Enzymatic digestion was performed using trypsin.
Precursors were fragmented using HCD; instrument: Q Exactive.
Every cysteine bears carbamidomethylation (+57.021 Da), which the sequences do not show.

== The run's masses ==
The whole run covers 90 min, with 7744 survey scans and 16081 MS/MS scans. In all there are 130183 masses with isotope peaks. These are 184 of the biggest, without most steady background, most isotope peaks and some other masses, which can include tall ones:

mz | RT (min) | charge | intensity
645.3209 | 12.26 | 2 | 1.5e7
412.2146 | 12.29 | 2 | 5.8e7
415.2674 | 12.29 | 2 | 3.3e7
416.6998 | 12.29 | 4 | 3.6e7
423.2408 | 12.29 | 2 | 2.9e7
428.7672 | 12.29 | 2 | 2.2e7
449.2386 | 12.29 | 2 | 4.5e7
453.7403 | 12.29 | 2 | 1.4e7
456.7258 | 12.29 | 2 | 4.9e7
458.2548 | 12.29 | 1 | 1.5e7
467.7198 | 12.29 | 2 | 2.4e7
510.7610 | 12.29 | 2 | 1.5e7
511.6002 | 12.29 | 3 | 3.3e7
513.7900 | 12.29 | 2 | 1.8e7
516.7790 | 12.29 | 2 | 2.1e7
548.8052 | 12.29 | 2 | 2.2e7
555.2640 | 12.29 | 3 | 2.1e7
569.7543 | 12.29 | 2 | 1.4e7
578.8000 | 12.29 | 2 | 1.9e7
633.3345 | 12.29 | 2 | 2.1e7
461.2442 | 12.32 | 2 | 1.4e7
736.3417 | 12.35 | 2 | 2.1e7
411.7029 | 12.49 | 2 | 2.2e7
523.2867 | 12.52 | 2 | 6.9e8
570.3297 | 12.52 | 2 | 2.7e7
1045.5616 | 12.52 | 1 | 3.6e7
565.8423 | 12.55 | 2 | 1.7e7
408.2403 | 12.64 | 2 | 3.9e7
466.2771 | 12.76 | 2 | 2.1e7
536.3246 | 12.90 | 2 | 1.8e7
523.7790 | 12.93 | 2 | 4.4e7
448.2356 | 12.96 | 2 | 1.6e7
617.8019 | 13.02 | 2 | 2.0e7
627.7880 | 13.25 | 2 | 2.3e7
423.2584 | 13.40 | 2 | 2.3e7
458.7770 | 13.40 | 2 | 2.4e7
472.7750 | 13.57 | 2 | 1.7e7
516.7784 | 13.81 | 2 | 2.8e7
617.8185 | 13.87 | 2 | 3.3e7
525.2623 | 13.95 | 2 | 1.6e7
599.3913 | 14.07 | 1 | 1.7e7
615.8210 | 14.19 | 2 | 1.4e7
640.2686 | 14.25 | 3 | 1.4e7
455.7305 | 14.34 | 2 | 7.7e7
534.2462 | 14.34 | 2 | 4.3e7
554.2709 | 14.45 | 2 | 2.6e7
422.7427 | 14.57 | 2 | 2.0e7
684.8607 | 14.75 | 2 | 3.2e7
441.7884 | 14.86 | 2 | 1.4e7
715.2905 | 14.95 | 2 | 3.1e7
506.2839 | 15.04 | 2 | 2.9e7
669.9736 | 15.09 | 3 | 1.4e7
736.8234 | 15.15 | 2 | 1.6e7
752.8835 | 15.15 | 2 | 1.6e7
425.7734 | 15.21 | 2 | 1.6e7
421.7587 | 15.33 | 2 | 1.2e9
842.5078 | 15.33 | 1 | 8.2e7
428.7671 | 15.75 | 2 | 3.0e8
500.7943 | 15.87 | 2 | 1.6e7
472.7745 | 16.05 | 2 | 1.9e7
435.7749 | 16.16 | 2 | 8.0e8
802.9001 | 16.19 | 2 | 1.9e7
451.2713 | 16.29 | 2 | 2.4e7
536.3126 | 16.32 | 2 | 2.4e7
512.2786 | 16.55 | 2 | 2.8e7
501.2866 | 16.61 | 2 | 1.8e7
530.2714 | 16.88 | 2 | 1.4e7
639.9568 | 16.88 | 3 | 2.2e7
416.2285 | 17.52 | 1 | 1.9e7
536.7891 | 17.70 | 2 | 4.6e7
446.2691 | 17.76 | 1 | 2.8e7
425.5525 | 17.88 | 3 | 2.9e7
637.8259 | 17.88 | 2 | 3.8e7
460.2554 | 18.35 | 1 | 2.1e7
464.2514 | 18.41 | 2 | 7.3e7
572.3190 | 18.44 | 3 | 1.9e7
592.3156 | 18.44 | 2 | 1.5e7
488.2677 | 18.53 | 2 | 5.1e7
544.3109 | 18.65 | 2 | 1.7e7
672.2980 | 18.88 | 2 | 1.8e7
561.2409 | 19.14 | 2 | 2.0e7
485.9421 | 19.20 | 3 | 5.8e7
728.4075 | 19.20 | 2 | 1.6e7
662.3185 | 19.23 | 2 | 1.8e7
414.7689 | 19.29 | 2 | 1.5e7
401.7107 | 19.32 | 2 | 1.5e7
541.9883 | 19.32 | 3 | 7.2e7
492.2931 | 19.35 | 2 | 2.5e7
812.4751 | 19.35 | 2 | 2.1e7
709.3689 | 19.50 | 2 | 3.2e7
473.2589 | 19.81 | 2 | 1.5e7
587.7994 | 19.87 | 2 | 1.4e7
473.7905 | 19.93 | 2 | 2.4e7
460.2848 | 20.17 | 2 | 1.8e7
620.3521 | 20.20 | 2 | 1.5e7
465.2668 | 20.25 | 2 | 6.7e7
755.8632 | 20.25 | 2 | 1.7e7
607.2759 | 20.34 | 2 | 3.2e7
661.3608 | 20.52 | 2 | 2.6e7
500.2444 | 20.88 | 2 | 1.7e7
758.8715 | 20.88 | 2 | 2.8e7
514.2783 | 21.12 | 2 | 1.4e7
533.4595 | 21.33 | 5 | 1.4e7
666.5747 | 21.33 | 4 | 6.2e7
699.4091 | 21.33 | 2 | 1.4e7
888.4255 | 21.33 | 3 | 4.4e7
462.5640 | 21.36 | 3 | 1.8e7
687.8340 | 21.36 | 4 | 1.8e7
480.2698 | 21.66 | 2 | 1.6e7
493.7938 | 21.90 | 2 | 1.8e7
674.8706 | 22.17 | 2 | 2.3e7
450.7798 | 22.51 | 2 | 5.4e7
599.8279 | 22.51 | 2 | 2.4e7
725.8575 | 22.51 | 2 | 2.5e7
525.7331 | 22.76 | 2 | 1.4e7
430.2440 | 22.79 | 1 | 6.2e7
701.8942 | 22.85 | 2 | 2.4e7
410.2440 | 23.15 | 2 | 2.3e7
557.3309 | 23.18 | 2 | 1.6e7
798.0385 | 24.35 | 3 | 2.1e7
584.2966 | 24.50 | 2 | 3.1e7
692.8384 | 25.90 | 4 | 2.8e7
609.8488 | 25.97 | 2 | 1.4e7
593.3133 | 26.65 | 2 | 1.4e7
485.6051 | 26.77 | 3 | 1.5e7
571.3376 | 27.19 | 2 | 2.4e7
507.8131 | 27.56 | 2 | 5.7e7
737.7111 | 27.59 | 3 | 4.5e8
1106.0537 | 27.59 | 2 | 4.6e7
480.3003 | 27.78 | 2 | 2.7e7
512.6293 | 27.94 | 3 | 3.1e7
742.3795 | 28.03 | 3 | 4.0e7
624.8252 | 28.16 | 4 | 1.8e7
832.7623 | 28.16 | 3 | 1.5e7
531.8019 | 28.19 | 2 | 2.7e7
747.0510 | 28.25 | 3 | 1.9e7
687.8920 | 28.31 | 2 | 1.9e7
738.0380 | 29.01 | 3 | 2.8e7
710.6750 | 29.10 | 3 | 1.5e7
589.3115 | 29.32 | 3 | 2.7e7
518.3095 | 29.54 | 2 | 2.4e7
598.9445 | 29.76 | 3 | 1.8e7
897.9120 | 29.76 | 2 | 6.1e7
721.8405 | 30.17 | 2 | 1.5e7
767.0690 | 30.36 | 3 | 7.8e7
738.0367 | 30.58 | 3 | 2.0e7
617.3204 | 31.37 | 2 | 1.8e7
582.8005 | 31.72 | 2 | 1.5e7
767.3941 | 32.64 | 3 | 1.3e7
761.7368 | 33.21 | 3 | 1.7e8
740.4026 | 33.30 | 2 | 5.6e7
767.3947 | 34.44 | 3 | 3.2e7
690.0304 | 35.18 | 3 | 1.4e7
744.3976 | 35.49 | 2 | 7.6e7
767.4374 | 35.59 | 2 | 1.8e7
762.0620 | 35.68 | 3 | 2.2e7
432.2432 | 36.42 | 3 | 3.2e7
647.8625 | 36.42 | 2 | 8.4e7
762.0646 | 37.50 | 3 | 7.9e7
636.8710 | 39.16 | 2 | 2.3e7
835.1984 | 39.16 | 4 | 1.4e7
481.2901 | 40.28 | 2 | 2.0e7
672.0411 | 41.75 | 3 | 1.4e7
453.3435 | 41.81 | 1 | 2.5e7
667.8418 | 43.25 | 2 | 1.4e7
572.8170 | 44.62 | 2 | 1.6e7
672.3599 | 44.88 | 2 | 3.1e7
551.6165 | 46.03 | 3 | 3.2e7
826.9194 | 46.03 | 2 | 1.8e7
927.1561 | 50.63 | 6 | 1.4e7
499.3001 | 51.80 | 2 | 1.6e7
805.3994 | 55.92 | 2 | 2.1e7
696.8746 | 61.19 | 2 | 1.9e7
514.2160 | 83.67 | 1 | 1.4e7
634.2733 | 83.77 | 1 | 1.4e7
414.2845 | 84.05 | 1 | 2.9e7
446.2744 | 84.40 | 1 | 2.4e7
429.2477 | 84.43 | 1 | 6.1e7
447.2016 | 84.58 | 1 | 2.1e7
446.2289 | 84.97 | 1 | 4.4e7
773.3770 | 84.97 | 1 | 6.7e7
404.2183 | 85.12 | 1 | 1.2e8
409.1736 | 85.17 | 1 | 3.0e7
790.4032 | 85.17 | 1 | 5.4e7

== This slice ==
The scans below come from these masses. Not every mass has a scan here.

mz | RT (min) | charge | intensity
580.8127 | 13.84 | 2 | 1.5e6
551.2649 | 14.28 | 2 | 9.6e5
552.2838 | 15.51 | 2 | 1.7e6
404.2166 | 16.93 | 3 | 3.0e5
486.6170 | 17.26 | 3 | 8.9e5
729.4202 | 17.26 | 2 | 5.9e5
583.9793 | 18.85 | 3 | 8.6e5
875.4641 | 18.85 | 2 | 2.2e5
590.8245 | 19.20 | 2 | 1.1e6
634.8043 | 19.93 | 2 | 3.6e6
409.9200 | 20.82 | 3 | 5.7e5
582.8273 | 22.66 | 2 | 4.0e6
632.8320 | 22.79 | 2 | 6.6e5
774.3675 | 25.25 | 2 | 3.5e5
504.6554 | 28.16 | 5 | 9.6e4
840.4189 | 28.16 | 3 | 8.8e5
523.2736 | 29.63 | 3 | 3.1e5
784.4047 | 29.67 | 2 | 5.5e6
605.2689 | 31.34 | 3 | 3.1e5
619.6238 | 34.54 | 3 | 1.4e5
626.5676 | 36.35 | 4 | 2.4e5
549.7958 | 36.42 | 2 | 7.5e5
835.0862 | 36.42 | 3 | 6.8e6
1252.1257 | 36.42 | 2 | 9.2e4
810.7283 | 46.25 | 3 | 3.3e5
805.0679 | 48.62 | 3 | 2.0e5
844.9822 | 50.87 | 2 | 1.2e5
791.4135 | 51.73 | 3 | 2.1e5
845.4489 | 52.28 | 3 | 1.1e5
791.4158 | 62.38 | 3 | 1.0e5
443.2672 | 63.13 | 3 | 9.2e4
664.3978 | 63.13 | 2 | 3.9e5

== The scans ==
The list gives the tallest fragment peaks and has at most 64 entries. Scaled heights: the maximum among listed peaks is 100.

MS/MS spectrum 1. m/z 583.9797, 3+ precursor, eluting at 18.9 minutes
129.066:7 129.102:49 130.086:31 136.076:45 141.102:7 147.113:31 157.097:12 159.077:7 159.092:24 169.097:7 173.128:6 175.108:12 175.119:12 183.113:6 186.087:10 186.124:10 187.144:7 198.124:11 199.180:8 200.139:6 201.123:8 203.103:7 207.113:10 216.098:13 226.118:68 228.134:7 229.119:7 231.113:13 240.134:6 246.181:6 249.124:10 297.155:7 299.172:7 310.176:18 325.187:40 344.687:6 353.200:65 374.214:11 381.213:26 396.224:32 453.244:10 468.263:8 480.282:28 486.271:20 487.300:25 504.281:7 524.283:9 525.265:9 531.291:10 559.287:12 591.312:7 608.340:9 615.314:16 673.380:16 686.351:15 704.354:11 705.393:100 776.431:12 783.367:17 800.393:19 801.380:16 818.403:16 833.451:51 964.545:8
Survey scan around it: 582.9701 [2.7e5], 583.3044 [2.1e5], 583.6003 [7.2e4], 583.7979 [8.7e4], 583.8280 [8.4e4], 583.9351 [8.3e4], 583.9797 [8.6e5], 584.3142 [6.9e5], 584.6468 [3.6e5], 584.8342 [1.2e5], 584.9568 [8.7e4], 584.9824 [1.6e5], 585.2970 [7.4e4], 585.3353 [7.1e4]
Putative peptide: EFKVEANVGAPQVAYK (0.99)
Fragment matches: [(147.113, "y1"), (310.176, "y2"), (381.213, "y3"), (480.282, "y4"), (608.340, "y5"), (705.393, "y6"), (353.200, "y6^2+"), (776.431, "y7"), (833.451, "y8"), (504.281, "b4"), (704.354, "b6"), (818.403, "b7"), (129.102, "y1-H2O"), (130.086, "y1-NH3"), (591.312, "y5-NH3"), (344.687, "y6-NH3^2+"), (486.271, "b4-H2O"), (615.314, "b5-H2O"), (686.351, "b6-H2O"), (800.393, "b7-H2O"), (801.380, "b7-NH3"), (249.124, "a2"), (129.066, "int(GA)"), (141.102, "int(AP-CO)"), (157.097, "int(VG)"), (169.097, "int(AP)"), (186.087, "int(AN)"), (198.124, "int(PQ-CO)"), (200.139, "int(QV-CO)"), (201.123, "int(VE-CO)"), (226.118, "int(PQ)"), (228.134, "int(QV)"), (229.119, "int(VE)"), (297.155, "int(APQ)"), (299.172, "int(QVA)"), (325.187, "int(PQV)"), (396.224, "int(APQV)"), (559.287, "int(PQVAY)"), (136.076, "Imm-Y")]

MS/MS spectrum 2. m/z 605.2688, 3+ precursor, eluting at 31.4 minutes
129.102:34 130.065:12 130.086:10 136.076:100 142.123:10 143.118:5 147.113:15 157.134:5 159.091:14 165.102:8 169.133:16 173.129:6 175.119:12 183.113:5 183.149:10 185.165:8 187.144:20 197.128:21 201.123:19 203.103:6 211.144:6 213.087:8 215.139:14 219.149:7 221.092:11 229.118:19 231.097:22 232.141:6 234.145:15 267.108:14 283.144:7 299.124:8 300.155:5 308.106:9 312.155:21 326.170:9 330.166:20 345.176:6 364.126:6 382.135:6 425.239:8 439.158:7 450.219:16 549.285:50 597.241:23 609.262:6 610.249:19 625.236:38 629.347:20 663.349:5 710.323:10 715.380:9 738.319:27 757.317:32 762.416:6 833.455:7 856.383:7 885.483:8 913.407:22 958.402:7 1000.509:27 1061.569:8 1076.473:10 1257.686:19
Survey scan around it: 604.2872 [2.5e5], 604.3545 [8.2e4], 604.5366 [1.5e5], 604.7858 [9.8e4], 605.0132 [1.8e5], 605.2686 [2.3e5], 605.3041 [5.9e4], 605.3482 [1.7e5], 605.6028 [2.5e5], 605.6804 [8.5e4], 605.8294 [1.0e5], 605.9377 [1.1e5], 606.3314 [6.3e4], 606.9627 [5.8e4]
Putative peptide: HEDGWIYGVFCSESK (0.99)
Fragment matches: [(147.113, "y1"), (234.145, "y2"), (450.219, "y4"), (610.249, "y5"), (757.317, "y6"), (856.383, "y7"), (913.407, "y8"), (1076.473, "y9"), (267.108, "b2"), (382.135, "b3"), (439.158, "b4"), (625.236, "b5"), (738.319, "b6"), (958.402, "b8"), (129.102, "y1-H2O"), (130.086, "y1-NH3"), (345.176, "y3-H2O"), (364.126, "b3-H2O"), (597.241, "a5"), (710.323, "a6"), (136.076, "Imm-Y"), (159.091, "Imm-W")]

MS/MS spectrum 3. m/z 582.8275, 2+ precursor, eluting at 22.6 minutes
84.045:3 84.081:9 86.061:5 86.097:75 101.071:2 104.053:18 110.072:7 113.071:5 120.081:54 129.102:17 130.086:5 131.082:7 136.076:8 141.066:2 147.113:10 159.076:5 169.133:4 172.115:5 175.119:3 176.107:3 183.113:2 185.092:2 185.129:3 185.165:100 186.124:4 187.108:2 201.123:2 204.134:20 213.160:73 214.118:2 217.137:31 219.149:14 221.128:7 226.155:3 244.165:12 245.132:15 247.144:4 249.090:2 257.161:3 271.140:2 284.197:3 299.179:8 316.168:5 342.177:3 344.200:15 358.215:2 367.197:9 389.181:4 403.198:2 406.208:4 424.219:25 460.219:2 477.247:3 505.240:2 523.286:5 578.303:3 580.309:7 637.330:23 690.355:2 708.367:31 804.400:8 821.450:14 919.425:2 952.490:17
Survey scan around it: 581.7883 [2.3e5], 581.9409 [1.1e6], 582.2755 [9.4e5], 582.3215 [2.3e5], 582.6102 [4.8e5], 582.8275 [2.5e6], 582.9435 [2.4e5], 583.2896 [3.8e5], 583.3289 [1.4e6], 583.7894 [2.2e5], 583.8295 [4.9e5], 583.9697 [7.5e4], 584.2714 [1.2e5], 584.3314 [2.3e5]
Putative peptide: VIMLAGGVGYGK (0.99)
Fragment matches: [(147.113, "y1"), (204.134, "y2"), (367.197, "y3"), (424.219, "y4"), (523.286, "y5"), (580.309, "y6"), (637.330, "y7"), (708.367, "y8"), (821.450, "y9"), (952.490, "y10"), (213.160, "b2"), (344.200, "b3"), (129.102, "y1-H2O"), (130.086, "y1-NH3"), (186.124, "y2-H2O"), (187.108, "y2-NH3"), (406.208, "y4-H2O"), (185.165, "a2"), (185.129, "int(LA)"), (214.118, "int(GGV)"), (217.137, "int(IM-CO)"), (245.132, "int(IM)"), (271.140, "int(GGVG)"), (316.168, "int(MLA)"), (358.215, "int(IML)"), (84.081, "Imm-K-NH3"), (86.097, "Imm-L/I"), (104.053, "Imm-M"), (136.076, "Imm-Y")]

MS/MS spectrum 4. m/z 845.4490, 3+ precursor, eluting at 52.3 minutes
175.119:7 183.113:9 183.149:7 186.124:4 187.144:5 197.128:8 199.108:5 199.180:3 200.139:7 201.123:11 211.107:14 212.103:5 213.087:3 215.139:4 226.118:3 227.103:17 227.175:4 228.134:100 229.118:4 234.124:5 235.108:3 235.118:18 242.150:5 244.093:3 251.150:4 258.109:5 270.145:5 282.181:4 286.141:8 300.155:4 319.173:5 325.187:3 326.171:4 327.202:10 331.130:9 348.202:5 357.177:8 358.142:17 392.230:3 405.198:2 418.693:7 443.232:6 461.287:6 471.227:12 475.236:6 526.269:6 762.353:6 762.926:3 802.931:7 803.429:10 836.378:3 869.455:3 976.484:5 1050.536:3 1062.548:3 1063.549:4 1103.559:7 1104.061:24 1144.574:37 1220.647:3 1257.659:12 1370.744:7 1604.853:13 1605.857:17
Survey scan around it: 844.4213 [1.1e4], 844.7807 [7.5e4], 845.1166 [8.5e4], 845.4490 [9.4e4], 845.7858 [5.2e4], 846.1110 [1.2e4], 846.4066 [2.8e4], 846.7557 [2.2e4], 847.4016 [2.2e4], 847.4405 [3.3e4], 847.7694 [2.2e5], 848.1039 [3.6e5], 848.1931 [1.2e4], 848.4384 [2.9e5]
Putative peptide: INVPEMIMPHLLPATLWQESGR with an M+2 precursor (0.90)
Fragment matches: [(175.119, "y1"), (319.173, "y3"), (762.353, "y6"), (976.484, "y8"), (1144.574, "y10"), (1257.659, "y11"), (1370.744, "y12"), (1604.853, "y14"), (802.931, "y14^2+"), (1103.559, "y19^2+"), (228.134, "b2"), (327.202, "b3"), (211.107, "b2-NH3"), (200.139, "a2"), (187.144, "int(TL-CO)"), (197.128, "int(VP)"), (199.108, "int(PE-CO)"), (199.180, "int(LL-CO)"), (215.139, "int(TL)"), (227.103, "int(PE)"), (227.175, "int(LL)"), (235.118, "int(PH)"), (251.150, "int(HL)"), (258.109, "int(QE)"), (270.145, "int(PAT)"), (282.181, "int(LPA)"), (326.171, "int(VPE)"), (348.202, "int(PHL)"), (358.142, "int(PEM)"), (461.287, "int(PHLL)"), (471.227, "int(PEMI)"), (803.429, "y14^2+ isotope"), (1104.061, "y19^2+ isotope"), (1605.857, "y14 isotope")]

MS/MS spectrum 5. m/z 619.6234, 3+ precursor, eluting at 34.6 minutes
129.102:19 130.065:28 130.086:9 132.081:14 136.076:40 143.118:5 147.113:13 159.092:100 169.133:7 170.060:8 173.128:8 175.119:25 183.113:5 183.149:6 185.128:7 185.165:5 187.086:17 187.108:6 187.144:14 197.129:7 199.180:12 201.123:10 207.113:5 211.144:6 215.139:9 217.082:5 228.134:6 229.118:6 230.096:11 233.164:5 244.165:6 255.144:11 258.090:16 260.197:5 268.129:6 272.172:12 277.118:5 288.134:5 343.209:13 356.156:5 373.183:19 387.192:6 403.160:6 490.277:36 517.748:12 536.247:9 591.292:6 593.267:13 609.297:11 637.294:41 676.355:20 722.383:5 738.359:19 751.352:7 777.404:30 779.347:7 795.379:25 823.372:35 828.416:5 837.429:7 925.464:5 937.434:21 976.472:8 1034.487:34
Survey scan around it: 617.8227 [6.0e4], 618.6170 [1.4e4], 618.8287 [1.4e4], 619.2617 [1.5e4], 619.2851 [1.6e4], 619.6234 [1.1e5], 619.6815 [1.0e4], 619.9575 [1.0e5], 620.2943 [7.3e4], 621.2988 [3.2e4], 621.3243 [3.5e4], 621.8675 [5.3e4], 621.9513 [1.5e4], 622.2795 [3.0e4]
Putative peptide: RTDYTWPCTWFAPR (0.99)
Fragment matches: [(175.119, "y1"), (272.172, "y2"), (343.209, "y3"), (490.277, "y4"), (676.355, "y5"), (777.404, "y6"), (937.434, "y7"), (1034.487, "y8"), (517.748, "y8^2+"), (373.183, "b3"), (536.247, "b4"), (637.294, "b5"), (823.372, "b6"), (255.144, "y2-NH3"), (356.156, "b3-NH3"), (609.297, "a5"), (795.379, "a6"), (217.082, "int(TD)"), (230.096, "int(PC-CO)"), (258.090, "int(PC)"), (288.134, "int(TW)"), (136.076, "Imm-Y"), (159.092, "Imm-W")]

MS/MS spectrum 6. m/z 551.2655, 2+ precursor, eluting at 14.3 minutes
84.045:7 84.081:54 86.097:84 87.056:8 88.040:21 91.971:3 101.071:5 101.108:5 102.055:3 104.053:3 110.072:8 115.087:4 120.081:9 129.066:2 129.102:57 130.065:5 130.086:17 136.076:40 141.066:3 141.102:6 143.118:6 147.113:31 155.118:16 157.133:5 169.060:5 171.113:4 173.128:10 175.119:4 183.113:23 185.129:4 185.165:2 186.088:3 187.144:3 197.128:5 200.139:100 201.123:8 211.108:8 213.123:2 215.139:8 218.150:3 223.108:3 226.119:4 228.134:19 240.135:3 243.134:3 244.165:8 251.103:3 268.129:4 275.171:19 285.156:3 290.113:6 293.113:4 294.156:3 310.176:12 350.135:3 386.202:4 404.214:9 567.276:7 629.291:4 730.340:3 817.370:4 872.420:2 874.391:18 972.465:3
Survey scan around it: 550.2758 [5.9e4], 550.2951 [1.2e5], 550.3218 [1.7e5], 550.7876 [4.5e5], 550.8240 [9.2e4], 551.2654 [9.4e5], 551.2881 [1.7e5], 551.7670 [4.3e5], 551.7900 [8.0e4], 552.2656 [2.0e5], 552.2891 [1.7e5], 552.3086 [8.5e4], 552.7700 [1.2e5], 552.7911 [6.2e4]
Putative peptide: NLGSYYEGAK (0.99)
Fragment matches: [(147.113, "y1"), (218.150, "y2"), (275.171, "y3"), (404.214, "y4"), (567.276, "y5"), (730.340, "y6"), (817.370, "y7"), (874.391, "y8"), (228.134, "b2"), (285.156, "b3"), (129.102, "y1-H2O"), (130.086, "y1-NH3"), (201.123, "y2-NH3"), (386.202, "y4-H2O"), (211.108, "b2-NH3"), (268.129, "b3-NH3"), (87.056, "a1"), (200.139, "a2"), (101.071, "int(GA-CO)"), (129.066, "int(GA)"), (143.118, "int(LG-CO)"), (171.113, "int(LG)"), (223.108, "int(SY-CO)"), (251.103, "int(SY)"), (293.113, "int(YE)"), (350.135, "int(YEG)"), (84.045, "Imm-E-H2O"), (84.081, "Imm-K-NH3"), (86.097, "Imm-L/I"), (101.108, "Imm-K"), (102.055, "Imm-E"), (136.076, "Imm-Y")]

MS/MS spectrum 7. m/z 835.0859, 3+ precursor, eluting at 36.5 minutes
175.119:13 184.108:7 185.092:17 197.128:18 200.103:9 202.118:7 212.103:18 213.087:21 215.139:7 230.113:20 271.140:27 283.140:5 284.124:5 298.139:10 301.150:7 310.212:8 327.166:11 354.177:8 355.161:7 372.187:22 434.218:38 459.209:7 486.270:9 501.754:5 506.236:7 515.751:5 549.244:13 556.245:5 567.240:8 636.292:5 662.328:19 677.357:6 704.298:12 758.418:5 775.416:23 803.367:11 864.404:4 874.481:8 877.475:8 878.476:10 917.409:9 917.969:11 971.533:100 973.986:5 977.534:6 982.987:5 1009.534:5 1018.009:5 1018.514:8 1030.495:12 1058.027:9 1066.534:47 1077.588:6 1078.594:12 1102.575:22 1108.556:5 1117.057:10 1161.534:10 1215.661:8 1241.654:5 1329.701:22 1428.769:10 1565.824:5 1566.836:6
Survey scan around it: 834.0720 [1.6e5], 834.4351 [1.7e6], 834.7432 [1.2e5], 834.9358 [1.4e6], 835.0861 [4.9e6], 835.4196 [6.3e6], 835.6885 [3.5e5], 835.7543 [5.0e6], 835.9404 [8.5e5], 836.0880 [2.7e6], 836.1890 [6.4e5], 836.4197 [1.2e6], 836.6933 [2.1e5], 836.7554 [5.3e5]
Putative peptide: AAQTPAEGPDHVNLMPVILDCVR (0.99)
Fragment matches: [(175.119, "y1"), (434.218, "y3"), (549.244, "y4"), (662.328, "y5"), (775.416, "y6"), (874.481, "y7"), (971.533, "y8"), (486.270, "y8^2+"), (1102.575, "y9"), (1215.661, "y10"), (1329.701, "y11"), (1428.769, "y12"), (1565.824, "y13"), (917.969, "y16^2+"), (1018.009, "y18^2+"), (1066.534, "y19^2+"), (1117.057, "y20^2+"), (271.140, "b3"), (372.187, "b4"), (1058.027, "y19-NH3^2+"), (354.177, "b4-H2O"), (355.161, "b4-NH3"), (185.092, "int(PD-CO)"), (197.128, "int(PV)"), (200.103, "int(AQ)"), (202.118, "int(QT-CO)"), (212.103, "int(QT-H2O)"), (213.087, "int(PD)"), (230.113, "int(QT)"), (283.140, "int(AQT-H2O)"), (284.124, "int(EGP)"), (298.139, "int(PAE)"), (301.150, "int(AQT)"), (310.212, "int(PVI)"), (327.166, "int(QTP)"), (567.240, "int(PAEGPD)"), (1018.514, "y18^2+ isotope"), (1566.836, "y13 isotope")]

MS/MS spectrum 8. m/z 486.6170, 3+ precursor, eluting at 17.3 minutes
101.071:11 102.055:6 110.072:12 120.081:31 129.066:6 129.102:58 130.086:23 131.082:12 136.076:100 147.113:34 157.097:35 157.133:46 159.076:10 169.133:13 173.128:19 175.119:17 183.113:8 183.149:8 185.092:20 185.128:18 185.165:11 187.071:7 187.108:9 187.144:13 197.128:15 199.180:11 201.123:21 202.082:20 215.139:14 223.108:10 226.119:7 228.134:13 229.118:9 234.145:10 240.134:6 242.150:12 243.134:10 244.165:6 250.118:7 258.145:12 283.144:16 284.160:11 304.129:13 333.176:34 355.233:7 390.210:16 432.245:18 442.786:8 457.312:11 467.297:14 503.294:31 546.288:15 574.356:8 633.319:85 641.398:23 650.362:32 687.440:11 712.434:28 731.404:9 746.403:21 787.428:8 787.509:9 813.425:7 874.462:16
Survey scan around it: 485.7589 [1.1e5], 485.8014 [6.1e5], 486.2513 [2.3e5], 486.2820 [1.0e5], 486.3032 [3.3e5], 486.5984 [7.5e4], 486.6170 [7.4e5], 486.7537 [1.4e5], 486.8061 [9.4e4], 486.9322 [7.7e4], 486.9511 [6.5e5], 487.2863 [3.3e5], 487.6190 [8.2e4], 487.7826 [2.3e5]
Putative peptide: KLGSVVGAISNVGEK (0.99)
Fragment matches: [(147.113, "y1"), (333.176, "y3"), (432.245, "y4"), (546.288, "y5"), (633.319, "y6"), (746.403, "y7"), (874.462, "y9"), (641.398, "b7"), (712.434, "b8"), (129.102, "y1-H2O"), (130.086, "y1-NH3"), (258.145, "y2-H2O"), (467.297, "b5-H2O"), (228.134, "int(VGA)"), (242.150, "int(GAI)"), (102.055, "Imm-E")]

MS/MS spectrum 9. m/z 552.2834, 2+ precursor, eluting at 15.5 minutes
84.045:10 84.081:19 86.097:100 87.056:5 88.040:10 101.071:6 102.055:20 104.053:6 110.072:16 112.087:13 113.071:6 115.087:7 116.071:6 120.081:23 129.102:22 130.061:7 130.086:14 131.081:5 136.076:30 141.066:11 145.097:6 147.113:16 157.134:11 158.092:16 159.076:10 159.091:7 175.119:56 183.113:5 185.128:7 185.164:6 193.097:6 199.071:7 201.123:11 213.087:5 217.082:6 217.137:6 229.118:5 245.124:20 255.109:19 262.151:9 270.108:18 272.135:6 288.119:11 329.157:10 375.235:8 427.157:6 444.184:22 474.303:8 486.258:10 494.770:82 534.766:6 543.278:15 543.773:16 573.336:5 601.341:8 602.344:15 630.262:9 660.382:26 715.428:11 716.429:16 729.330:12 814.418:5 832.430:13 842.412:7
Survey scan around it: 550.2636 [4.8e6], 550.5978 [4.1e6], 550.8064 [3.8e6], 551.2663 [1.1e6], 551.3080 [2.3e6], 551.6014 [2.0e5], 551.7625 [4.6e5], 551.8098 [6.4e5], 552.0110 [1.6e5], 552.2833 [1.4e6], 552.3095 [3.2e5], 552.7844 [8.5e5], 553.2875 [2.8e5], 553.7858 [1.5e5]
Putative peptide: DRGDWVISR (0.99)
Fragment matches: [(175.119, "y1"), (262.151, "y2"), (375.235, "y3"), (474.303, "y4"), (660.382, "y5"), (832.430, "y7"), (494.770, "y8^2+"), (272.135, "b2"), (329.157, "b3"), (444.184, "b4"), (630.262, "b5"), (729.330, "b6"), (842.412, "b7"), (158.092, "y1-NH3"), (245.124, "y2-NH3"), (814.418, "y7-H2O"), (486.258, "y8-NH3^2+"), (255.109, "b2-NH3"), (427.157, "b4-NH3"), (88.040, "a1"), (543.278, "precursor-H2O^2+"), (543.773, "precursor-NH3^2+"), (183.113, "int(IS-H2O)"), (201.123, "int(IS)"), (86.097, "Imm-L/I"), (112.087, "Imm-R-NH3"), (159.091, "Imm-W")]

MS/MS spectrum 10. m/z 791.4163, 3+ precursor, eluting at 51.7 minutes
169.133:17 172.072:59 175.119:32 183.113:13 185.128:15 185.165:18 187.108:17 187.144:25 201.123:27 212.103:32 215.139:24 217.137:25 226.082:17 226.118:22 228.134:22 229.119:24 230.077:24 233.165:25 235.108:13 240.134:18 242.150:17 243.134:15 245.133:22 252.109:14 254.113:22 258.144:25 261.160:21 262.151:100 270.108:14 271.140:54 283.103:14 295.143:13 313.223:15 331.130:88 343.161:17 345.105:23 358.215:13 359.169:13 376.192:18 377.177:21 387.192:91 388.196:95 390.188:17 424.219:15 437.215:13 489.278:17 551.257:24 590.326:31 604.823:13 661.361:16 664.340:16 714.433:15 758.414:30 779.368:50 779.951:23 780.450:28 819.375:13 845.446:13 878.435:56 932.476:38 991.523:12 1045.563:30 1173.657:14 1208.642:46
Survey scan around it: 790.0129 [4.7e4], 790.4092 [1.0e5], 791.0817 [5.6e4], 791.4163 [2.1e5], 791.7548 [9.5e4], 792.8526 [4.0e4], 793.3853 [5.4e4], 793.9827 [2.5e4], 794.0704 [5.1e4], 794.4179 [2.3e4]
Putative peptide: NGVEASVLFFVPLHTWAEVQK with an M+1 precursor (0.45)
Fragment matches: [(1208.642, "y10"), (604.823, "y10^2+"), (172.072, "b2"), (271.140, "b3"), (258.144, "y2-NH3"), (254.113, "b3-NH3")]

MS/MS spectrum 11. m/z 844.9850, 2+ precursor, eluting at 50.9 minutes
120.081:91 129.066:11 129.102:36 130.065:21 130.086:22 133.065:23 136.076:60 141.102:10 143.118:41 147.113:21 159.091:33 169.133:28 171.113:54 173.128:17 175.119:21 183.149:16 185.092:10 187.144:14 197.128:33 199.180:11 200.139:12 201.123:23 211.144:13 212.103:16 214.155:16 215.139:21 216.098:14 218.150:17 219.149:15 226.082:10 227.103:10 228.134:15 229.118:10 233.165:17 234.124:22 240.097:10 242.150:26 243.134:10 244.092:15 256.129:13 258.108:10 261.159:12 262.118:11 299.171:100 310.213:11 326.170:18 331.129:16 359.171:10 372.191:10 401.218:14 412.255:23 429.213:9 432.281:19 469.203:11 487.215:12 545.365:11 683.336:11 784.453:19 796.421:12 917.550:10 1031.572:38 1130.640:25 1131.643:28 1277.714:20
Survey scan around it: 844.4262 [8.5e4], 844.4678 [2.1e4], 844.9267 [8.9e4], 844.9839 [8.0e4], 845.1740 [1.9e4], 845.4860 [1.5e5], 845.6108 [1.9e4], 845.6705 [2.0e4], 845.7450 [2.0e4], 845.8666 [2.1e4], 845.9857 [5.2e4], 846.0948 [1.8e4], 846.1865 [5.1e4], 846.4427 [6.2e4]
Putative peptide: GLQLFVN(deam)GNSLLTIAK (0.80) / GLQLFVNGN(deam)SLLTIAK (0.10)
Fragment matches, taking the likeliest candidate: [(147.113, "y1"), (218.150, "y2"), (432.281, "y4"), (545.365, "y5"), (1031.572, "y10"), (1130.640, "y11"), (1277.714, "y12"), (171.113, "b2"), (299.171, "b3"), (412.255, "b4"), (129.102, "y1-H2O"), (130.086, "y1-NH3"), (200.139, "y2-H2O"), (201.123, "y2-NH3"), (143.118, "a2"), (120.081, "Imm-F"), (1131.643, "y11 isotope")]

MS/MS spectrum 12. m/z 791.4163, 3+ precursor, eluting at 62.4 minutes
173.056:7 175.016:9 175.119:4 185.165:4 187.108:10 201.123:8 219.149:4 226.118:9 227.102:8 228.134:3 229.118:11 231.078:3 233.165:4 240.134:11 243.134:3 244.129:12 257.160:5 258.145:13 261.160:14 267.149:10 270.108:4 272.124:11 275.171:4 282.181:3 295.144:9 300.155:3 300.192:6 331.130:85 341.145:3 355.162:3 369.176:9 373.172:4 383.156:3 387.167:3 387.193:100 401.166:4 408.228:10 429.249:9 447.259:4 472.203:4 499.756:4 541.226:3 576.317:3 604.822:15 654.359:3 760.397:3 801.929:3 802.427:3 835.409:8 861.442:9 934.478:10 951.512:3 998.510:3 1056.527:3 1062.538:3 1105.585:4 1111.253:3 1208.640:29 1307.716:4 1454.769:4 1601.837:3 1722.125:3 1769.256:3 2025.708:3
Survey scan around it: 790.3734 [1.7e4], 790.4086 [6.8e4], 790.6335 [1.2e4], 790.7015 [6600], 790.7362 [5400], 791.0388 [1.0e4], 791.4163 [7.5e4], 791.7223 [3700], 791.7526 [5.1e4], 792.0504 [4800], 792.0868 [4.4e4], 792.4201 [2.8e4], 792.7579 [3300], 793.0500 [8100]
Putative peptide: N(deam)GVEASVLFFVPLHTWAEVQK (0.95)
Fragment matches: [(275.171, "y2"), (760.397, "y6"), (861.442, "y7"), (998.510, "y8"), (499.756, "y8^2+"), (1208.640, "y10"), (604.822, "y10^2+"), (1307.716, "y11"), (654.359, "y11^2+"), (1454.769, "y12"), (1601.837, "y13"), (173.056, "b2"), (272.124, "b3"), (401.166, "b4"), (472.203, "b5"), (257.160, "y2-H2O"), (258.145, "y2-NH3"), (383.156, "b4-H2O"), (541.226, "b6-H2O"), (244.129, "a3"), (373.172, "a4"), (282.181, "int(SVL-H2O)"), (300.155, "int(VEA)"), (300.192, "int(SVL)"), (387.167, "int(WAE)"), (408.228, "int(LFF)"), (447.259, "int(SVLF)")]

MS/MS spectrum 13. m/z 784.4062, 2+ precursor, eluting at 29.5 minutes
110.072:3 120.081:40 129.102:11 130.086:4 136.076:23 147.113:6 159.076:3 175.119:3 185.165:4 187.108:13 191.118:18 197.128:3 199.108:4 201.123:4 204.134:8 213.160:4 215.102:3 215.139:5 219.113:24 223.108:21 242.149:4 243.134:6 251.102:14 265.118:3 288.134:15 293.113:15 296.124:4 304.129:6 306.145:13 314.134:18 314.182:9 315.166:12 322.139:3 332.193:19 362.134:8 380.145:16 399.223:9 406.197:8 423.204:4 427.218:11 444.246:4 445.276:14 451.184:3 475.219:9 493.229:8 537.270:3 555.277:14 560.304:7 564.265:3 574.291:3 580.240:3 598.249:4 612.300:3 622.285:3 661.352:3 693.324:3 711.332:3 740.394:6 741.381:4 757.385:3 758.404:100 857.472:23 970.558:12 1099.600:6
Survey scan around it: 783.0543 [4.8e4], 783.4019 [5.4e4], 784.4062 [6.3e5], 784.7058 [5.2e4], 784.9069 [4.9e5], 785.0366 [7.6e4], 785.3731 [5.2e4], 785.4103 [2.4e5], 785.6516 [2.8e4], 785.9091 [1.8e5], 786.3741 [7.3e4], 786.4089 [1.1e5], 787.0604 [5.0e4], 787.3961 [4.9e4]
Putative peptide: FASYELVPTDIQGK (0.99)
Fragment matches: [(147.113, "y1"), (204.134, "y2"), (332.193, "y3"), (445.276, "y4"), (560.304, "y5"), (661.352, "y6"), (758.404, "y7"), (857.472, "y8"), (970.558, "y9"), (1099.600, "y10"), (219.113, "b2"), (306.145, "b3"), (598.249, "b5"), (711.332, "b6"), (129.102, "y1-H2O"), (130.086, "y1-NH3"), (187.108, "y2-NH3"), (314.182, "y3-H2O"), (315.166, "y3-NH3"), (740.394, "y7-H2O"), (741.381, "y7-NH3"), (288.134, "b3-H2O"), (580.240, "b5-H2O"), (693.324, "b6-H2O"), (191.118, "a2"), (159.076, "int(AS)"), (185.165, "int(LV-CO)"), (197.128, "int(VP)"), (199.108, "int(PT)"), (213.160, "int(LV)"), (215.139, "int(EL-CO)"), (223.108, "int(SY-CO)"), (242.149, "int(IQ)"), (243.134, "int(EL)"), (251.102, "int(SY)"), (265.118, "int(YE-CO)"), (293.113, "int(YE)"), (296.124, "int(PTD-H2O)"), (304.129, "int(ASY-H2O)"), (314.134, "int(PTD)"), (322.139, "int(ASY)"), (362.134, "int(SYE-H2O)"), (380.145, "int(SYE)"), (406.197, "int(YEL)"), (427.218, "int(PTDI)"), (451.184, "int(ASYE)"), (493.229, "int(SYEL)"), (555.277, "int(PTDIQ)"), (612.300, "int(PTDIQG)"), (120.081, "Imm-F"), (136.076, "Imm-Y")]

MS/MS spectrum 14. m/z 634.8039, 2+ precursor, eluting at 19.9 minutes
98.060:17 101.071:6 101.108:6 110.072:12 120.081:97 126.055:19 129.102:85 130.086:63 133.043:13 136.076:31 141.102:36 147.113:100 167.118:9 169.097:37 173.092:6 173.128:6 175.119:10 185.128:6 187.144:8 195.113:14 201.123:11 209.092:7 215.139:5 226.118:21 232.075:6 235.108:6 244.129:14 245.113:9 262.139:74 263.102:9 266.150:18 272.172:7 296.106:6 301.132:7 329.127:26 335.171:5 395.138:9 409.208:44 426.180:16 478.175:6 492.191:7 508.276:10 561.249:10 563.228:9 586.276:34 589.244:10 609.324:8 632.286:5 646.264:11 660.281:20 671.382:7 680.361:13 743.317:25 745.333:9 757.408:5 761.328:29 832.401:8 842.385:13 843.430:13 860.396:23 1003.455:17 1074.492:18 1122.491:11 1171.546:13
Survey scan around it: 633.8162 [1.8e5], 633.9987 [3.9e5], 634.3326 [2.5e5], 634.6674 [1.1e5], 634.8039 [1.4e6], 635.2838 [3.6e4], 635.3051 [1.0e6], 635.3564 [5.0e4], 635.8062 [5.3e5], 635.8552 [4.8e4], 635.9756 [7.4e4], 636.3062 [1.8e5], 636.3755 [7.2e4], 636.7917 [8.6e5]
Putative peptide: PPACYATVFDK (0.99)
Fragment matches: [(147.113, "y1"), (262.139, "y2"), (409.208, "y3"), (508.276, "y4"), (609.324, "y5"), (680.361, "y6"), (843.430, "y7"), (1003.455, "y8"), (1074.492, "y9"), (1171.546, "y10"), (586.276, "y10^2+"), (195.113, "b2"), (266.150, "b3"), (426.180, "b4"), (589.244, "b5"), (660.281, "b6"), (761.328, "b7"), (860.396, "b8"), (1122.491, "b10"), (129.102, "y1-H2O"), (130.086, "y1-NH3"), (244.129, "y2-H2O"), (245.113, "y2-NH3"), (743.317, "b7-H2O"), (842.385, "b8-H2O"), (167.118, "a2"), (561.249, "a5"), (632.286, "a6"), (832.401, "a8"), (141.102, "int(PA-CO)"), (169.097, "int(PA)"), (173.092, "int(AT)"), (173.128, "int(TV-CO)"), (201.123, "int(TV)"), (232.075, "int(AC)"), (235.108, "int(YA)"), (263.102, "int(FD)"), (329.127, "int(PAC)"), (395.138, "int(ACY)"), (492.191, "int(PACY)"), (563.228, "int(PACYA)"), (101.108, "Imm-K"), (120.081, "Imm-F"), (133.043, "Imm-C(cam)"), (136.076, "Imm-Y")]

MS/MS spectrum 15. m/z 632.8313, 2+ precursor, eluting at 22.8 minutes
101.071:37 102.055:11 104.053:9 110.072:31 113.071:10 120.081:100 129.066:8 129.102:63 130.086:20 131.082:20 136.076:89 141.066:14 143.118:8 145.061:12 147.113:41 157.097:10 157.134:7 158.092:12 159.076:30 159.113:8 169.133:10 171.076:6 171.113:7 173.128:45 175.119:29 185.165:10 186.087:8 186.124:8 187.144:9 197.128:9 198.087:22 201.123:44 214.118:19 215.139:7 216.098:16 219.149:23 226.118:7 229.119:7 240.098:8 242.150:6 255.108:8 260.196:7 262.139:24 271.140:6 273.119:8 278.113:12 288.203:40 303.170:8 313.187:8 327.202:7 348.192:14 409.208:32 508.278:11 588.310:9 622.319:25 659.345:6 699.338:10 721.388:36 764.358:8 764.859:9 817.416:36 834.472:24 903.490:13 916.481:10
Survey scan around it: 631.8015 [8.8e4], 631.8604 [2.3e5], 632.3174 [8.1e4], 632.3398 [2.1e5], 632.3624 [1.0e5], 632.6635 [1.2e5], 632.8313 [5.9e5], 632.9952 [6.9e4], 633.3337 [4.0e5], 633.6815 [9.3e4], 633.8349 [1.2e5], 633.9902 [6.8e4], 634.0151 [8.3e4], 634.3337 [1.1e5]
Putative peptide: ASGSQLVNVFDK (0.99)
Fragment matches: [(147.113, "y1"), (262.139, "y2"), (409.208, "y3"), (508.278, "y4"), (622.319, "y5"), (721.388, "y6"), (834.472, "y7"), (159.076, "b2"), (216.098, "b3"), (129.102, "y1-H2O"), (130.086, "y1-NH3"), (588.310, "y11-H2O^2+"), (141.066, "b2-H2O"), (198.087, "b3-H2O"), (131.082, "a2"), (255.108, "int(GSQ-H2O)"), (273.119, "int(GSQ)"), (313.187, "int(VNV)"), (327.202, "int(LVN)"), (101.071, "Imm-Q"), (120.081, "Imm-F")]

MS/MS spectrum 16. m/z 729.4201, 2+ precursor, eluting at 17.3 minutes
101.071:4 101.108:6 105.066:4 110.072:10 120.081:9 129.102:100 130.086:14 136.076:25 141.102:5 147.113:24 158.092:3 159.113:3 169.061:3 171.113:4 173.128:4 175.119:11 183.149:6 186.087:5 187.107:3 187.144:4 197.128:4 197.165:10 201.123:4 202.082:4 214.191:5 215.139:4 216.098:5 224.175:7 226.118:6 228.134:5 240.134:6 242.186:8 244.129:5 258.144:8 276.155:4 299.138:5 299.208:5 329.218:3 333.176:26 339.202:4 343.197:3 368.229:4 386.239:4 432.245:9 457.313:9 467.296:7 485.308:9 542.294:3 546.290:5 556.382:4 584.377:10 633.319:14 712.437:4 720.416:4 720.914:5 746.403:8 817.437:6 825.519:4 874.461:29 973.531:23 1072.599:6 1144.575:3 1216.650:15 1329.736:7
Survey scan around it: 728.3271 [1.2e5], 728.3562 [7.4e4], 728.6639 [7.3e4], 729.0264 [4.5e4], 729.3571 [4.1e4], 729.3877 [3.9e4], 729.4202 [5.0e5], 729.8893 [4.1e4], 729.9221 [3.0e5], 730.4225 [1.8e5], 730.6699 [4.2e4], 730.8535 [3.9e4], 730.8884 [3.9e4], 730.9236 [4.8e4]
The same neutral mass as scan 8, in a different charge state and at about the same time. The peaks in common include scan 8's b8, y1, y3, y4, y5, y6, y7 and y9.
Putative peptide: KLGSVVGAISNVGEK (0.99)
Fragment matches: [(147.113, "y1"), (276.155, "y2"), (333.176, "y3"), (432.245, "y4"), (546.290, "y5"), (633.319, "y6"), (746.403, "y7"), (817.437, "y8"), (874.461, "y9"), (973.531, "y10"), (1072.599, "y11"), (1216.650, "y13"), (1329.736, "y14"), (242.186, "b2"), (299.208, "b3"), (386.239, "b4"), (485.308, "b5"), (584.377, "b6"), (712.437, "b8"), (825.519, "b9"), (129.102, "y1-H2O"), (130.086, "y1-NH3"), (258.144, "y2-H2O"), (224.175, "b2-H2O"), (368.229, "b4-H2O"), (467.296, "b5-H2O"), (101.108, "a1"), (214.191, "a2"), (457.313, "a5"), (556.382, "a6"), (720.416, "precursor-H2O^2+"), (159.113, "int(SV-CO)"), (171.113, "int(LG)"), (173.128, "int(IS-CO)"), (187.107, "int(SV)"), (201.123, "int(IS)"), (202.082, "int(SN)"), (226.118, "int(GSV-H2O)"), (228.134, "int(VGA)"), (244.129, "int(GSV)"), (343.197, "int(GSVV)"), (720.914, "precursor-H2O^2+ isotope")]

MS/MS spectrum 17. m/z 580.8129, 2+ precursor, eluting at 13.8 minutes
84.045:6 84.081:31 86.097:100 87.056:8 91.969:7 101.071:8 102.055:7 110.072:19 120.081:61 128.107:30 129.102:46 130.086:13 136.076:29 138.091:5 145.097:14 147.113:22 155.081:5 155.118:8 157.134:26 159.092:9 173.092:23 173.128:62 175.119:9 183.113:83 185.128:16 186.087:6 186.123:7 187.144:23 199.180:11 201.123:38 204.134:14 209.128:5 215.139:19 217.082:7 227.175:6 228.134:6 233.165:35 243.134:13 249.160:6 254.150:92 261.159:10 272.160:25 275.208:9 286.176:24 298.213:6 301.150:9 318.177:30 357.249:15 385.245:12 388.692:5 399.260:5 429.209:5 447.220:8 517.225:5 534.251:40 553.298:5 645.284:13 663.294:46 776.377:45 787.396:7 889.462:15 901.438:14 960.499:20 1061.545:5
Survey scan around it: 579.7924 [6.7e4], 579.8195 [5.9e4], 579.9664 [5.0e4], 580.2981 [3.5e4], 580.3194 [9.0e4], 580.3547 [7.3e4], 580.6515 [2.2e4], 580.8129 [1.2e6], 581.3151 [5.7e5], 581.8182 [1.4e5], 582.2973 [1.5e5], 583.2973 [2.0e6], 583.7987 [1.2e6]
Putative peptide: VTALIESENGK (0.99)
Fragment matches: [(147.113, "y1"), (204.134, "y2"), (318.177, "y3"), (447.220, "y4"), (534.251, "y5"), (663.294, "y6"), (776.377, "y7"), (388.692, "y7^2+"), (889.462, "y8"), (960.499, "y9"), (1061.545, "y10"), (201.123, "b2"), (272.160, "b3"), (385.245, "b4"), (129.102, "y1-H2O"), (130.086, "y1-NH3"), (186.123, "y2-H2O"), (301.150, "y3-NH3"), (429.209, "y4-H2O"), (517.225, "y5-NH3"), (645.284, "y6-H2O"), (183.113, "b2-H2O"), (254.150, "b3-H2O"), (173.128, "a2"), (357.249, "a4"), (145.097, "int(TA-CO)"), (155.081, "int(TA-H2O)"), (157.134, "int(AL-CO)"), (173.092, "int(TA)"), (185.128, "int(AL)"), (199.180, "int(LI-CO)"), (215.139, "int(IE-CO)"), (217.082, "int(ES)"), (227.175, "int(LI)"), (243.134, "int(IE)"), (286.176, "int(TAL)"), (298.213, "int(ALI)"), (399.260, "int(TALI)"), (84.045, "Imm-E-H2O"), (84.081, "Imm-K-NH3"), (86.097, "Imm-L/I"), (87.056, "Imm-N"), (102.055, "Imm-E")]

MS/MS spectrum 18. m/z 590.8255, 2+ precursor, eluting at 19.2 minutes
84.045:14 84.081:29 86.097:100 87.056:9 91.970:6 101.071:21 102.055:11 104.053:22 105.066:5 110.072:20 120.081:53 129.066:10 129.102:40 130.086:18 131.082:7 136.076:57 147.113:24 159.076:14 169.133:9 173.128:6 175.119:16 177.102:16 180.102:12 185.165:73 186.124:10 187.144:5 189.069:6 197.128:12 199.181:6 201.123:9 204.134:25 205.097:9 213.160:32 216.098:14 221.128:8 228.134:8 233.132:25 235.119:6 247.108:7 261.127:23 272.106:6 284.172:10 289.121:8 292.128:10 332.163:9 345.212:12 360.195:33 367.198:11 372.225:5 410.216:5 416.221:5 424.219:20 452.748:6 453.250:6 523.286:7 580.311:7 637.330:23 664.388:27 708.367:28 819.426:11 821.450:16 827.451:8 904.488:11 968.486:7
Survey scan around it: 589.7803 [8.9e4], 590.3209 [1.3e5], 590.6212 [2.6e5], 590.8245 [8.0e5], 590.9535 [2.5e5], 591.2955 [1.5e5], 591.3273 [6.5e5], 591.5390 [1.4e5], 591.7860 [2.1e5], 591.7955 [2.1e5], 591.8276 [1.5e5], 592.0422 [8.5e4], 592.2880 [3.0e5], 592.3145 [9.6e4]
Relative to scan 3, this peptide measures about 16.00 Da heavier. Shared peaks include scan 3's y2, y3, y4, y5, y6, y7, y8 and y9. Shifted by that mass: scan 3's b3 to 360.195, y10 to 968.486.
Putative peptide: VIM(ox)LAGGVGYGK (0.99)
Fragment matches: [(147.113, "y1"), (204.134, "y2"), (367.198, "y3"), (424.219, "y4"), (523.286, "y5"), (580.311, "y6"), (637.330, "y7"), (708.367, "y8"), (821.450, "y9"), (968.486, "y10"), (213.160, "b2"), (360.195, "b3"), (129.102, "y1-H2O"), (130.086, "y1-NH3"), (186.124, "y2-H2O"), (904.488, "y10-CH4SO"), (185.165, "a2"), (101.071, "int(AG-CO)"), (129.066, "int(AG)"), (233.132, "int(IM(ox)-CO)"), (261.127, "int(IM(ox))"), (332.163, "int(M(ox)LA)"), (84.081, "Imm-K-NH3"), (86.097, "Imm-L/I"), (104.053, "Imm-M"), (136.076, "Imm-Y")]

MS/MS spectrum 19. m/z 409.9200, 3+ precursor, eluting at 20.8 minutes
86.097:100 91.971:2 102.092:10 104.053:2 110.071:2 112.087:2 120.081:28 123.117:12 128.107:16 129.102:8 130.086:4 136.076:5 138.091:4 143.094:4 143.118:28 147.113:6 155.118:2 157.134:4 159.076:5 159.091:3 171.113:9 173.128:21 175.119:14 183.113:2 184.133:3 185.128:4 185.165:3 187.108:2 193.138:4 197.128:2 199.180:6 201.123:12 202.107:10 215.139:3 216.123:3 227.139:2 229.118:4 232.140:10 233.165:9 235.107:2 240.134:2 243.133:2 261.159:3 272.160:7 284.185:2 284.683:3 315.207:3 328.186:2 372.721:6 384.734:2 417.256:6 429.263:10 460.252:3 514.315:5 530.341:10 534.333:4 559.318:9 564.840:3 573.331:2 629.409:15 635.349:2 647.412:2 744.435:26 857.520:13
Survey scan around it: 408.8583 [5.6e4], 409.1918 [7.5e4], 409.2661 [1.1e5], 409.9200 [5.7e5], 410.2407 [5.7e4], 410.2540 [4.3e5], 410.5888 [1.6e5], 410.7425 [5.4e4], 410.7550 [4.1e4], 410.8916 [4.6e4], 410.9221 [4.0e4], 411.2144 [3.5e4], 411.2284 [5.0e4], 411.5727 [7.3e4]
Putative peptide: unassigned

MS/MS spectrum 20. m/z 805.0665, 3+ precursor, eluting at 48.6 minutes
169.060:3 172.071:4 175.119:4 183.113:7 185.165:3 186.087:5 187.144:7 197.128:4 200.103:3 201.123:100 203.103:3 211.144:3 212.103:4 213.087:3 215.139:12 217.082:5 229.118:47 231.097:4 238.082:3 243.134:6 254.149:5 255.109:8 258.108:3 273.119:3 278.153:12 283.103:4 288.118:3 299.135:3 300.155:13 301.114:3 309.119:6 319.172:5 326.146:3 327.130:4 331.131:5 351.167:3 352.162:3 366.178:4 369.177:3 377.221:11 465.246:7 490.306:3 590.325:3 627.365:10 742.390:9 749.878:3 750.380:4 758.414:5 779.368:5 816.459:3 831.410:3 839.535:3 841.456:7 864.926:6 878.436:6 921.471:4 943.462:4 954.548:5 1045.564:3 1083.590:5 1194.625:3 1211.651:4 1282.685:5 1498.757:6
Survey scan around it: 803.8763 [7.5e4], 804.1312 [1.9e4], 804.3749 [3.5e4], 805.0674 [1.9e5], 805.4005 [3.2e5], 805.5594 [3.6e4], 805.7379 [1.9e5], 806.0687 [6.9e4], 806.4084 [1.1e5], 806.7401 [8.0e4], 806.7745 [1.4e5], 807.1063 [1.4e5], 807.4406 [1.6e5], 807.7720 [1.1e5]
Putative peptide: DLANGTLTESEAQELVDHIVMK (0.90)
Fragment matches: [(278.153, "y2"), (377.221, "y3"), (490.306, "y4"), (627.365, "y5"), (742.390, "y6"), (841.456, "y7"), (954.548, "y8"), (1083.590, "y9"), (1211.651, "y10"), (1282.685, "y11"), (1498.757, "y13"), (749.878, "y13^2+"), (864.926, "y15^2+"), (921.471, "y16^2+"), (229.118, "b2"), (300.155, "b3"), (1194.625, "y10-NH3"), (201.123, "a2"), (172.071, "int(NG)"), (186.087, "int(AN)"), (187.144, "int(TL-CO)"), (197.128, "int(TL-H2O)"), (200.103, "int(AQ)"), (203.103, "int(TE-CO)"), (213.087, "int(TE-H2O)"), (215.139, "int(TL)"), (217.082, "int(ES)"), (231.097, "int(TE)"), (243.134, "int(EL)"), (255.109, "int(NGT-H2O)"), (258.108, "int(QE)"), (273.119, "int(NGT)"), (288.118, "int(SEA)"), (352.162, "int(VDH)"), (366.178, "int(DHI)"), (465.246, "int(LVDH)"), (750.380, "y13^2+ isotope")]

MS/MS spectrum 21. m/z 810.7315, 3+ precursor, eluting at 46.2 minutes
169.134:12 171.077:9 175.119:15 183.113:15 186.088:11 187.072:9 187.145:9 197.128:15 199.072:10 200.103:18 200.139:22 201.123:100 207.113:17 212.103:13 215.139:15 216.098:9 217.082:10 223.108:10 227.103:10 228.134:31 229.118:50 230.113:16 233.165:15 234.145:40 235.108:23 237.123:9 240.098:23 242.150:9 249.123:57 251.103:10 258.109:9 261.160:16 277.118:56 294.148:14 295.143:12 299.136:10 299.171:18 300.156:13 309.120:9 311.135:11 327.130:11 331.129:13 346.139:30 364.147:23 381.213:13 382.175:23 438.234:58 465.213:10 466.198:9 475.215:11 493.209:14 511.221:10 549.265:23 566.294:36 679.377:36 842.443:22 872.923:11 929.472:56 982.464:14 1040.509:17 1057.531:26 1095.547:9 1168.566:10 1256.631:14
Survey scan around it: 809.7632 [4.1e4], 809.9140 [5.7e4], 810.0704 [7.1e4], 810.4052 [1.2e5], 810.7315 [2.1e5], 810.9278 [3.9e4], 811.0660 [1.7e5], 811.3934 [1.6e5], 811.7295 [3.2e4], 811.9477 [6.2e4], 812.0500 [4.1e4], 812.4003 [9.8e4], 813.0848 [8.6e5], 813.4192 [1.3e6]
Putative peptide: DLAN(deam)GTLTESEAQELVDHIVM(ox)K (0.50)
Fragment matches: [(294.148, "y2"), (872.923, "y15^2+"), (929.472, "y16^2+"), (229.118, "b2"), (300.156, "b3"), (277.118, "y2-NH3"), (201.123, "a2")]

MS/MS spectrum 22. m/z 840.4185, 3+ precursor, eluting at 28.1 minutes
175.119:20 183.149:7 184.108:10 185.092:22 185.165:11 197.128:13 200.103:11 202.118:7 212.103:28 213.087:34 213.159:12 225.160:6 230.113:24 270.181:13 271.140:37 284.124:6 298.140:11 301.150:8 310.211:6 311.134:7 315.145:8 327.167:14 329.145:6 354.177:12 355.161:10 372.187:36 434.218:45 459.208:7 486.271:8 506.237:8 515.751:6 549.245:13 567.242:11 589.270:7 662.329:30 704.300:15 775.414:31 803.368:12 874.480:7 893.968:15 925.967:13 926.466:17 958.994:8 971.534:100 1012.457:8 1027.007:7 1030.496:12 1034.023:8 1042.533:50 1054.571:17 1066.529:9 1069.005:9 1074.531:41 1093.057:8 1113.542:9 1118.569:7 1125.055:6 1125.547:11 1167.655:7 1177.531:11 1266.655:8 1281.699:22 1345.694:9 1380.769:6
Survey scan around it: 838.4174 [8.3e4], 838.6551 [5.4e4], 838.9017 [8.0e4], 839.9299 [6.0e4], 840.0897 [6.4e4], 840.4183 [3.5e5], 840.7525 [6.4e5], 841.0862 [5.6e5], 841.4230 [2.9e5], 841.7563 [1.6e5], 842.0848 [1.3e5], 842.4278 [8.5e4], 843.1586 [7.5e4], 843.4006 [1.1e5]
Relative to scan 7, the neutral mass is about 16.00 Da heavier. Recurring here: that scan's y1, y3, y4, y5, y6, y7, y8 and y8^2+. Moved by the same mass, divided by the ion's charge: scan 7's y9 to 1118.569, y11 to 1345.694, y16^2+ to 925.967, y19^2+ to 1074.531, y20^2+ to 1125.055.
Putative peptide: AAQTPAEGPDHVNLM(ox)PVILDCVR (0.99)
Fragment matches: [(175.119, "y1"), (434.218, "y3"), (549.245, "y4"), (662.329, "y5"), (775.414, "y6"), (874.480, "y7"), (971.534, "y8"), (486.271, "y8^2+"), (1118.569, "y9"), (1345.694, "y11"), (925.967, "y16^2+"), (1074.531, "y19^2+"), (1125.055, "y20^2+"), (271.140, "b3"), (372.187, "b4"), (1054.571, "y9-CH4SO"), (1167.655, "y10-CH4SO"), (1281.699, "y11-CH4SO"), (1380.769, "y12-CH4SO"), (893.968, "y16-CH4SO^2+"), (1042.533, "y19-CH4SO^2+"), (1093.057, "y20-CH4SO^2+"), (354.177, "b4-H2O"), (355.161, "b4-NH3"), (185.092, "int(PD-CO)"), (185.165, "int(VI-CO)"), (197.128, "int(PV)"), (200.103, "int(AQ)"), (202.118, "int(QT-CO)"), (212.103, "int(QT-H2O)"), (213.087, "int(PD)"), (213.159, "int(VI)"), (230.113, "int(QT)"), (284.124, "int(EGP)"), (298.140, "int(PAE)"), (301.150, "int(AQT)"), (310.211, "int(PVI)"), (327.167, "int(QTP)"), (567.242, "int(PAEGPD)"), (926.466, "y16^2+ isotope"), (1125.547, "y20^2+ isotope")]

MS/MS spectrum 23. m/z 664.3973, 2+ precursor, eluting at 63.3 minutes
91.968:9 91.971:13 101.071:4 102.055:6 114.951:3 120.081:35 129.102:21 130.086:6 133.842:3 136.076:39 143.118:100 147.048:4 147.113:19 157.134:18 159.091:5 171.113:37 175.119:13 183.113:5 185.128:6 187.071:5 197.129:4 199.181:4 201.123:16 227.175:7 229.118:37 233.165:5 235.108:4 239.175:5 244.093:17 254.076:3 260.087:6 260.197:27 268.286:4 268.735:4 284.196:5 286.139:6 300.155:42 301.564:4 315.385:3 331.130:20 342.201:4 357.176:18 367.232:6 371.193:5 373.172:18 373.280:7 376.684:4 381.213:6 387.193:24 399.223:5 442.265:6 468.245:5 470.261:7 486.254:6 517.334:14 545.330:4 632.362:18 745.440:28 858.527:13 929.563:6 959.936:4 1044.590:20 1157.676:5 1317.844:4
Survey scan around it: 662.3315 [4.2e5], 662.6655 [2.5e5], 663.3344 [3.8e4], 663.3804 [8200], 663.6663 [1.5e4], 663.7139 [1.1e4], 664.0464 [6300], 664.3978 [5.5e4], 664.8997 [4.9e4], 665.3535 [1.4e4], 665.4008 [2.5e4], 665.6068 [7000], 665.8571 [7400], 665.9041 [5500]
Putative peptide: GIIDAILSGDILK (0.99)
Fragment matches: [(147.113, "y1"), (260.197, "y2"), (373.280, "y3"), (545.330, "y5"), (632.362, "y6"), (745.440, "y7"), (858.527, "y8"), (929.563, "y9"), (1044.590, "y10"), (1157.676, "y11"), (171.113, "b2"), (284.196, "b3"), (399.223, "b4"), (470.261, "b5"), (129.102, "y1-H2O"), (130.086, "y1-NH3"), (381.213, "b4-H2O"), (143.118, "a2"), (442.265, "a5"), (260.087, "int(SGD)"), (286.139, "int(GDI)"), (300.155, "int(IDA)"), (342.201, "int(IID)"), (373.172, "int(LSGD)")]

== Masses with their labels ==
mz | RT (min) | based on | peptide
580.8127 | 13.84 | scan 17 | VTALIESENGK
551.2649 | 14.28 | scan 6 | NLGSYYEGAK
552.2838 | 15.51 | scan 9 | DRGDWVISR
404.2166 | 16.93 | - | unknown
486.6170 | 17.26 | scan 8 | KLGSVVGAISNVGEK
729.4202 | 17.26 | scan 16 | KLGSVVGAISNVGEK
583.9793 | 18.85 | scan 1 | EFKVEANVGAPQVAYK
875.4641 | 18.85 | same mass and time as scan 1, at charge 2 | EFKVEANVGAPQVAYK
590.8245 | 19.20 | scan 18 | VIM(ox)LAGGVGYGK
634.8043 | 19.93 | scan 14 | PPACYATVFDK
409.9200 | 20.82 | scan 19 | unknown
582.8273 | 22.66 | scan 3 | VIMLAGGVGYGK
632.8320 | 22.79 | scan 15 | ASGSQLVNVFDK
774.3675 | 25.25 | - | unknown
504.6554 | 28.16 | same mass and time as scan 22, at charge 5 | AAQTPAEGPDHVNLM(ox)PVILDCVR
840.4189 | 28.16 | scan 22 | AAQTPAEGPDHVNLM(ox)PVILDCVR
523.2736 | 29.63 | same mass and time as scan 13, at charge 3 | FASYELVPTDIQGK
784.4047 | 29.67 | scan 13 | FASYELVPTDIQGK
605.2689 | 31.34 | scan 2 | HEDGWIYGVFCSESK
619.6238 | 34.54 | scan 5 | RTDYTWPCTWFAPR
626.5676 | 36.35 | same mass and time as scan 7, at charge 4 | AAQTPAEGPDHVNLMPVILDCVR
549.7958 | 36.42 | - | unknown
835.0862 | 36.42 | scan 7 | AAQTPAEGPDHVNLMPVILDCVR
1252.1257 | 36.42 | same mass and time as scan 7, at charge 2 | AAQTPAEGPDHVNLMPVILDCVR
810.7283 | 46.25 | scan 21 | DLAN(deam)GTLTESEAQELVDHIVM(ox)K (only a guess)
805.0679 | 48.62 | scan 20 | DLANGTLTESEAQELVDHIVMK
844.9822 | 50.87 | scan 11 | GLQLFVN(deam)GNSLLTIAK (site uncertain)
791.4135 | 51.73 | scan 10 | NGVEASVLFFVPLHTWAEVQK with an M+1 precursor (only a guess)
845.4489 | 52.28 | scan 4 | INVPEMIMPHLLPATLWQESGR with an M+2 precursor
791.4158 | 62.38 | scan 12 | N(deam)GVEASVLFFVPLHTWAEVQK
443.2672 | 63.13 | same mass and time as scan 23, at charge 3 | GIIDAILSGDILK
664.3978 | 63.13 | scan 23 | GIIDAILSGDILK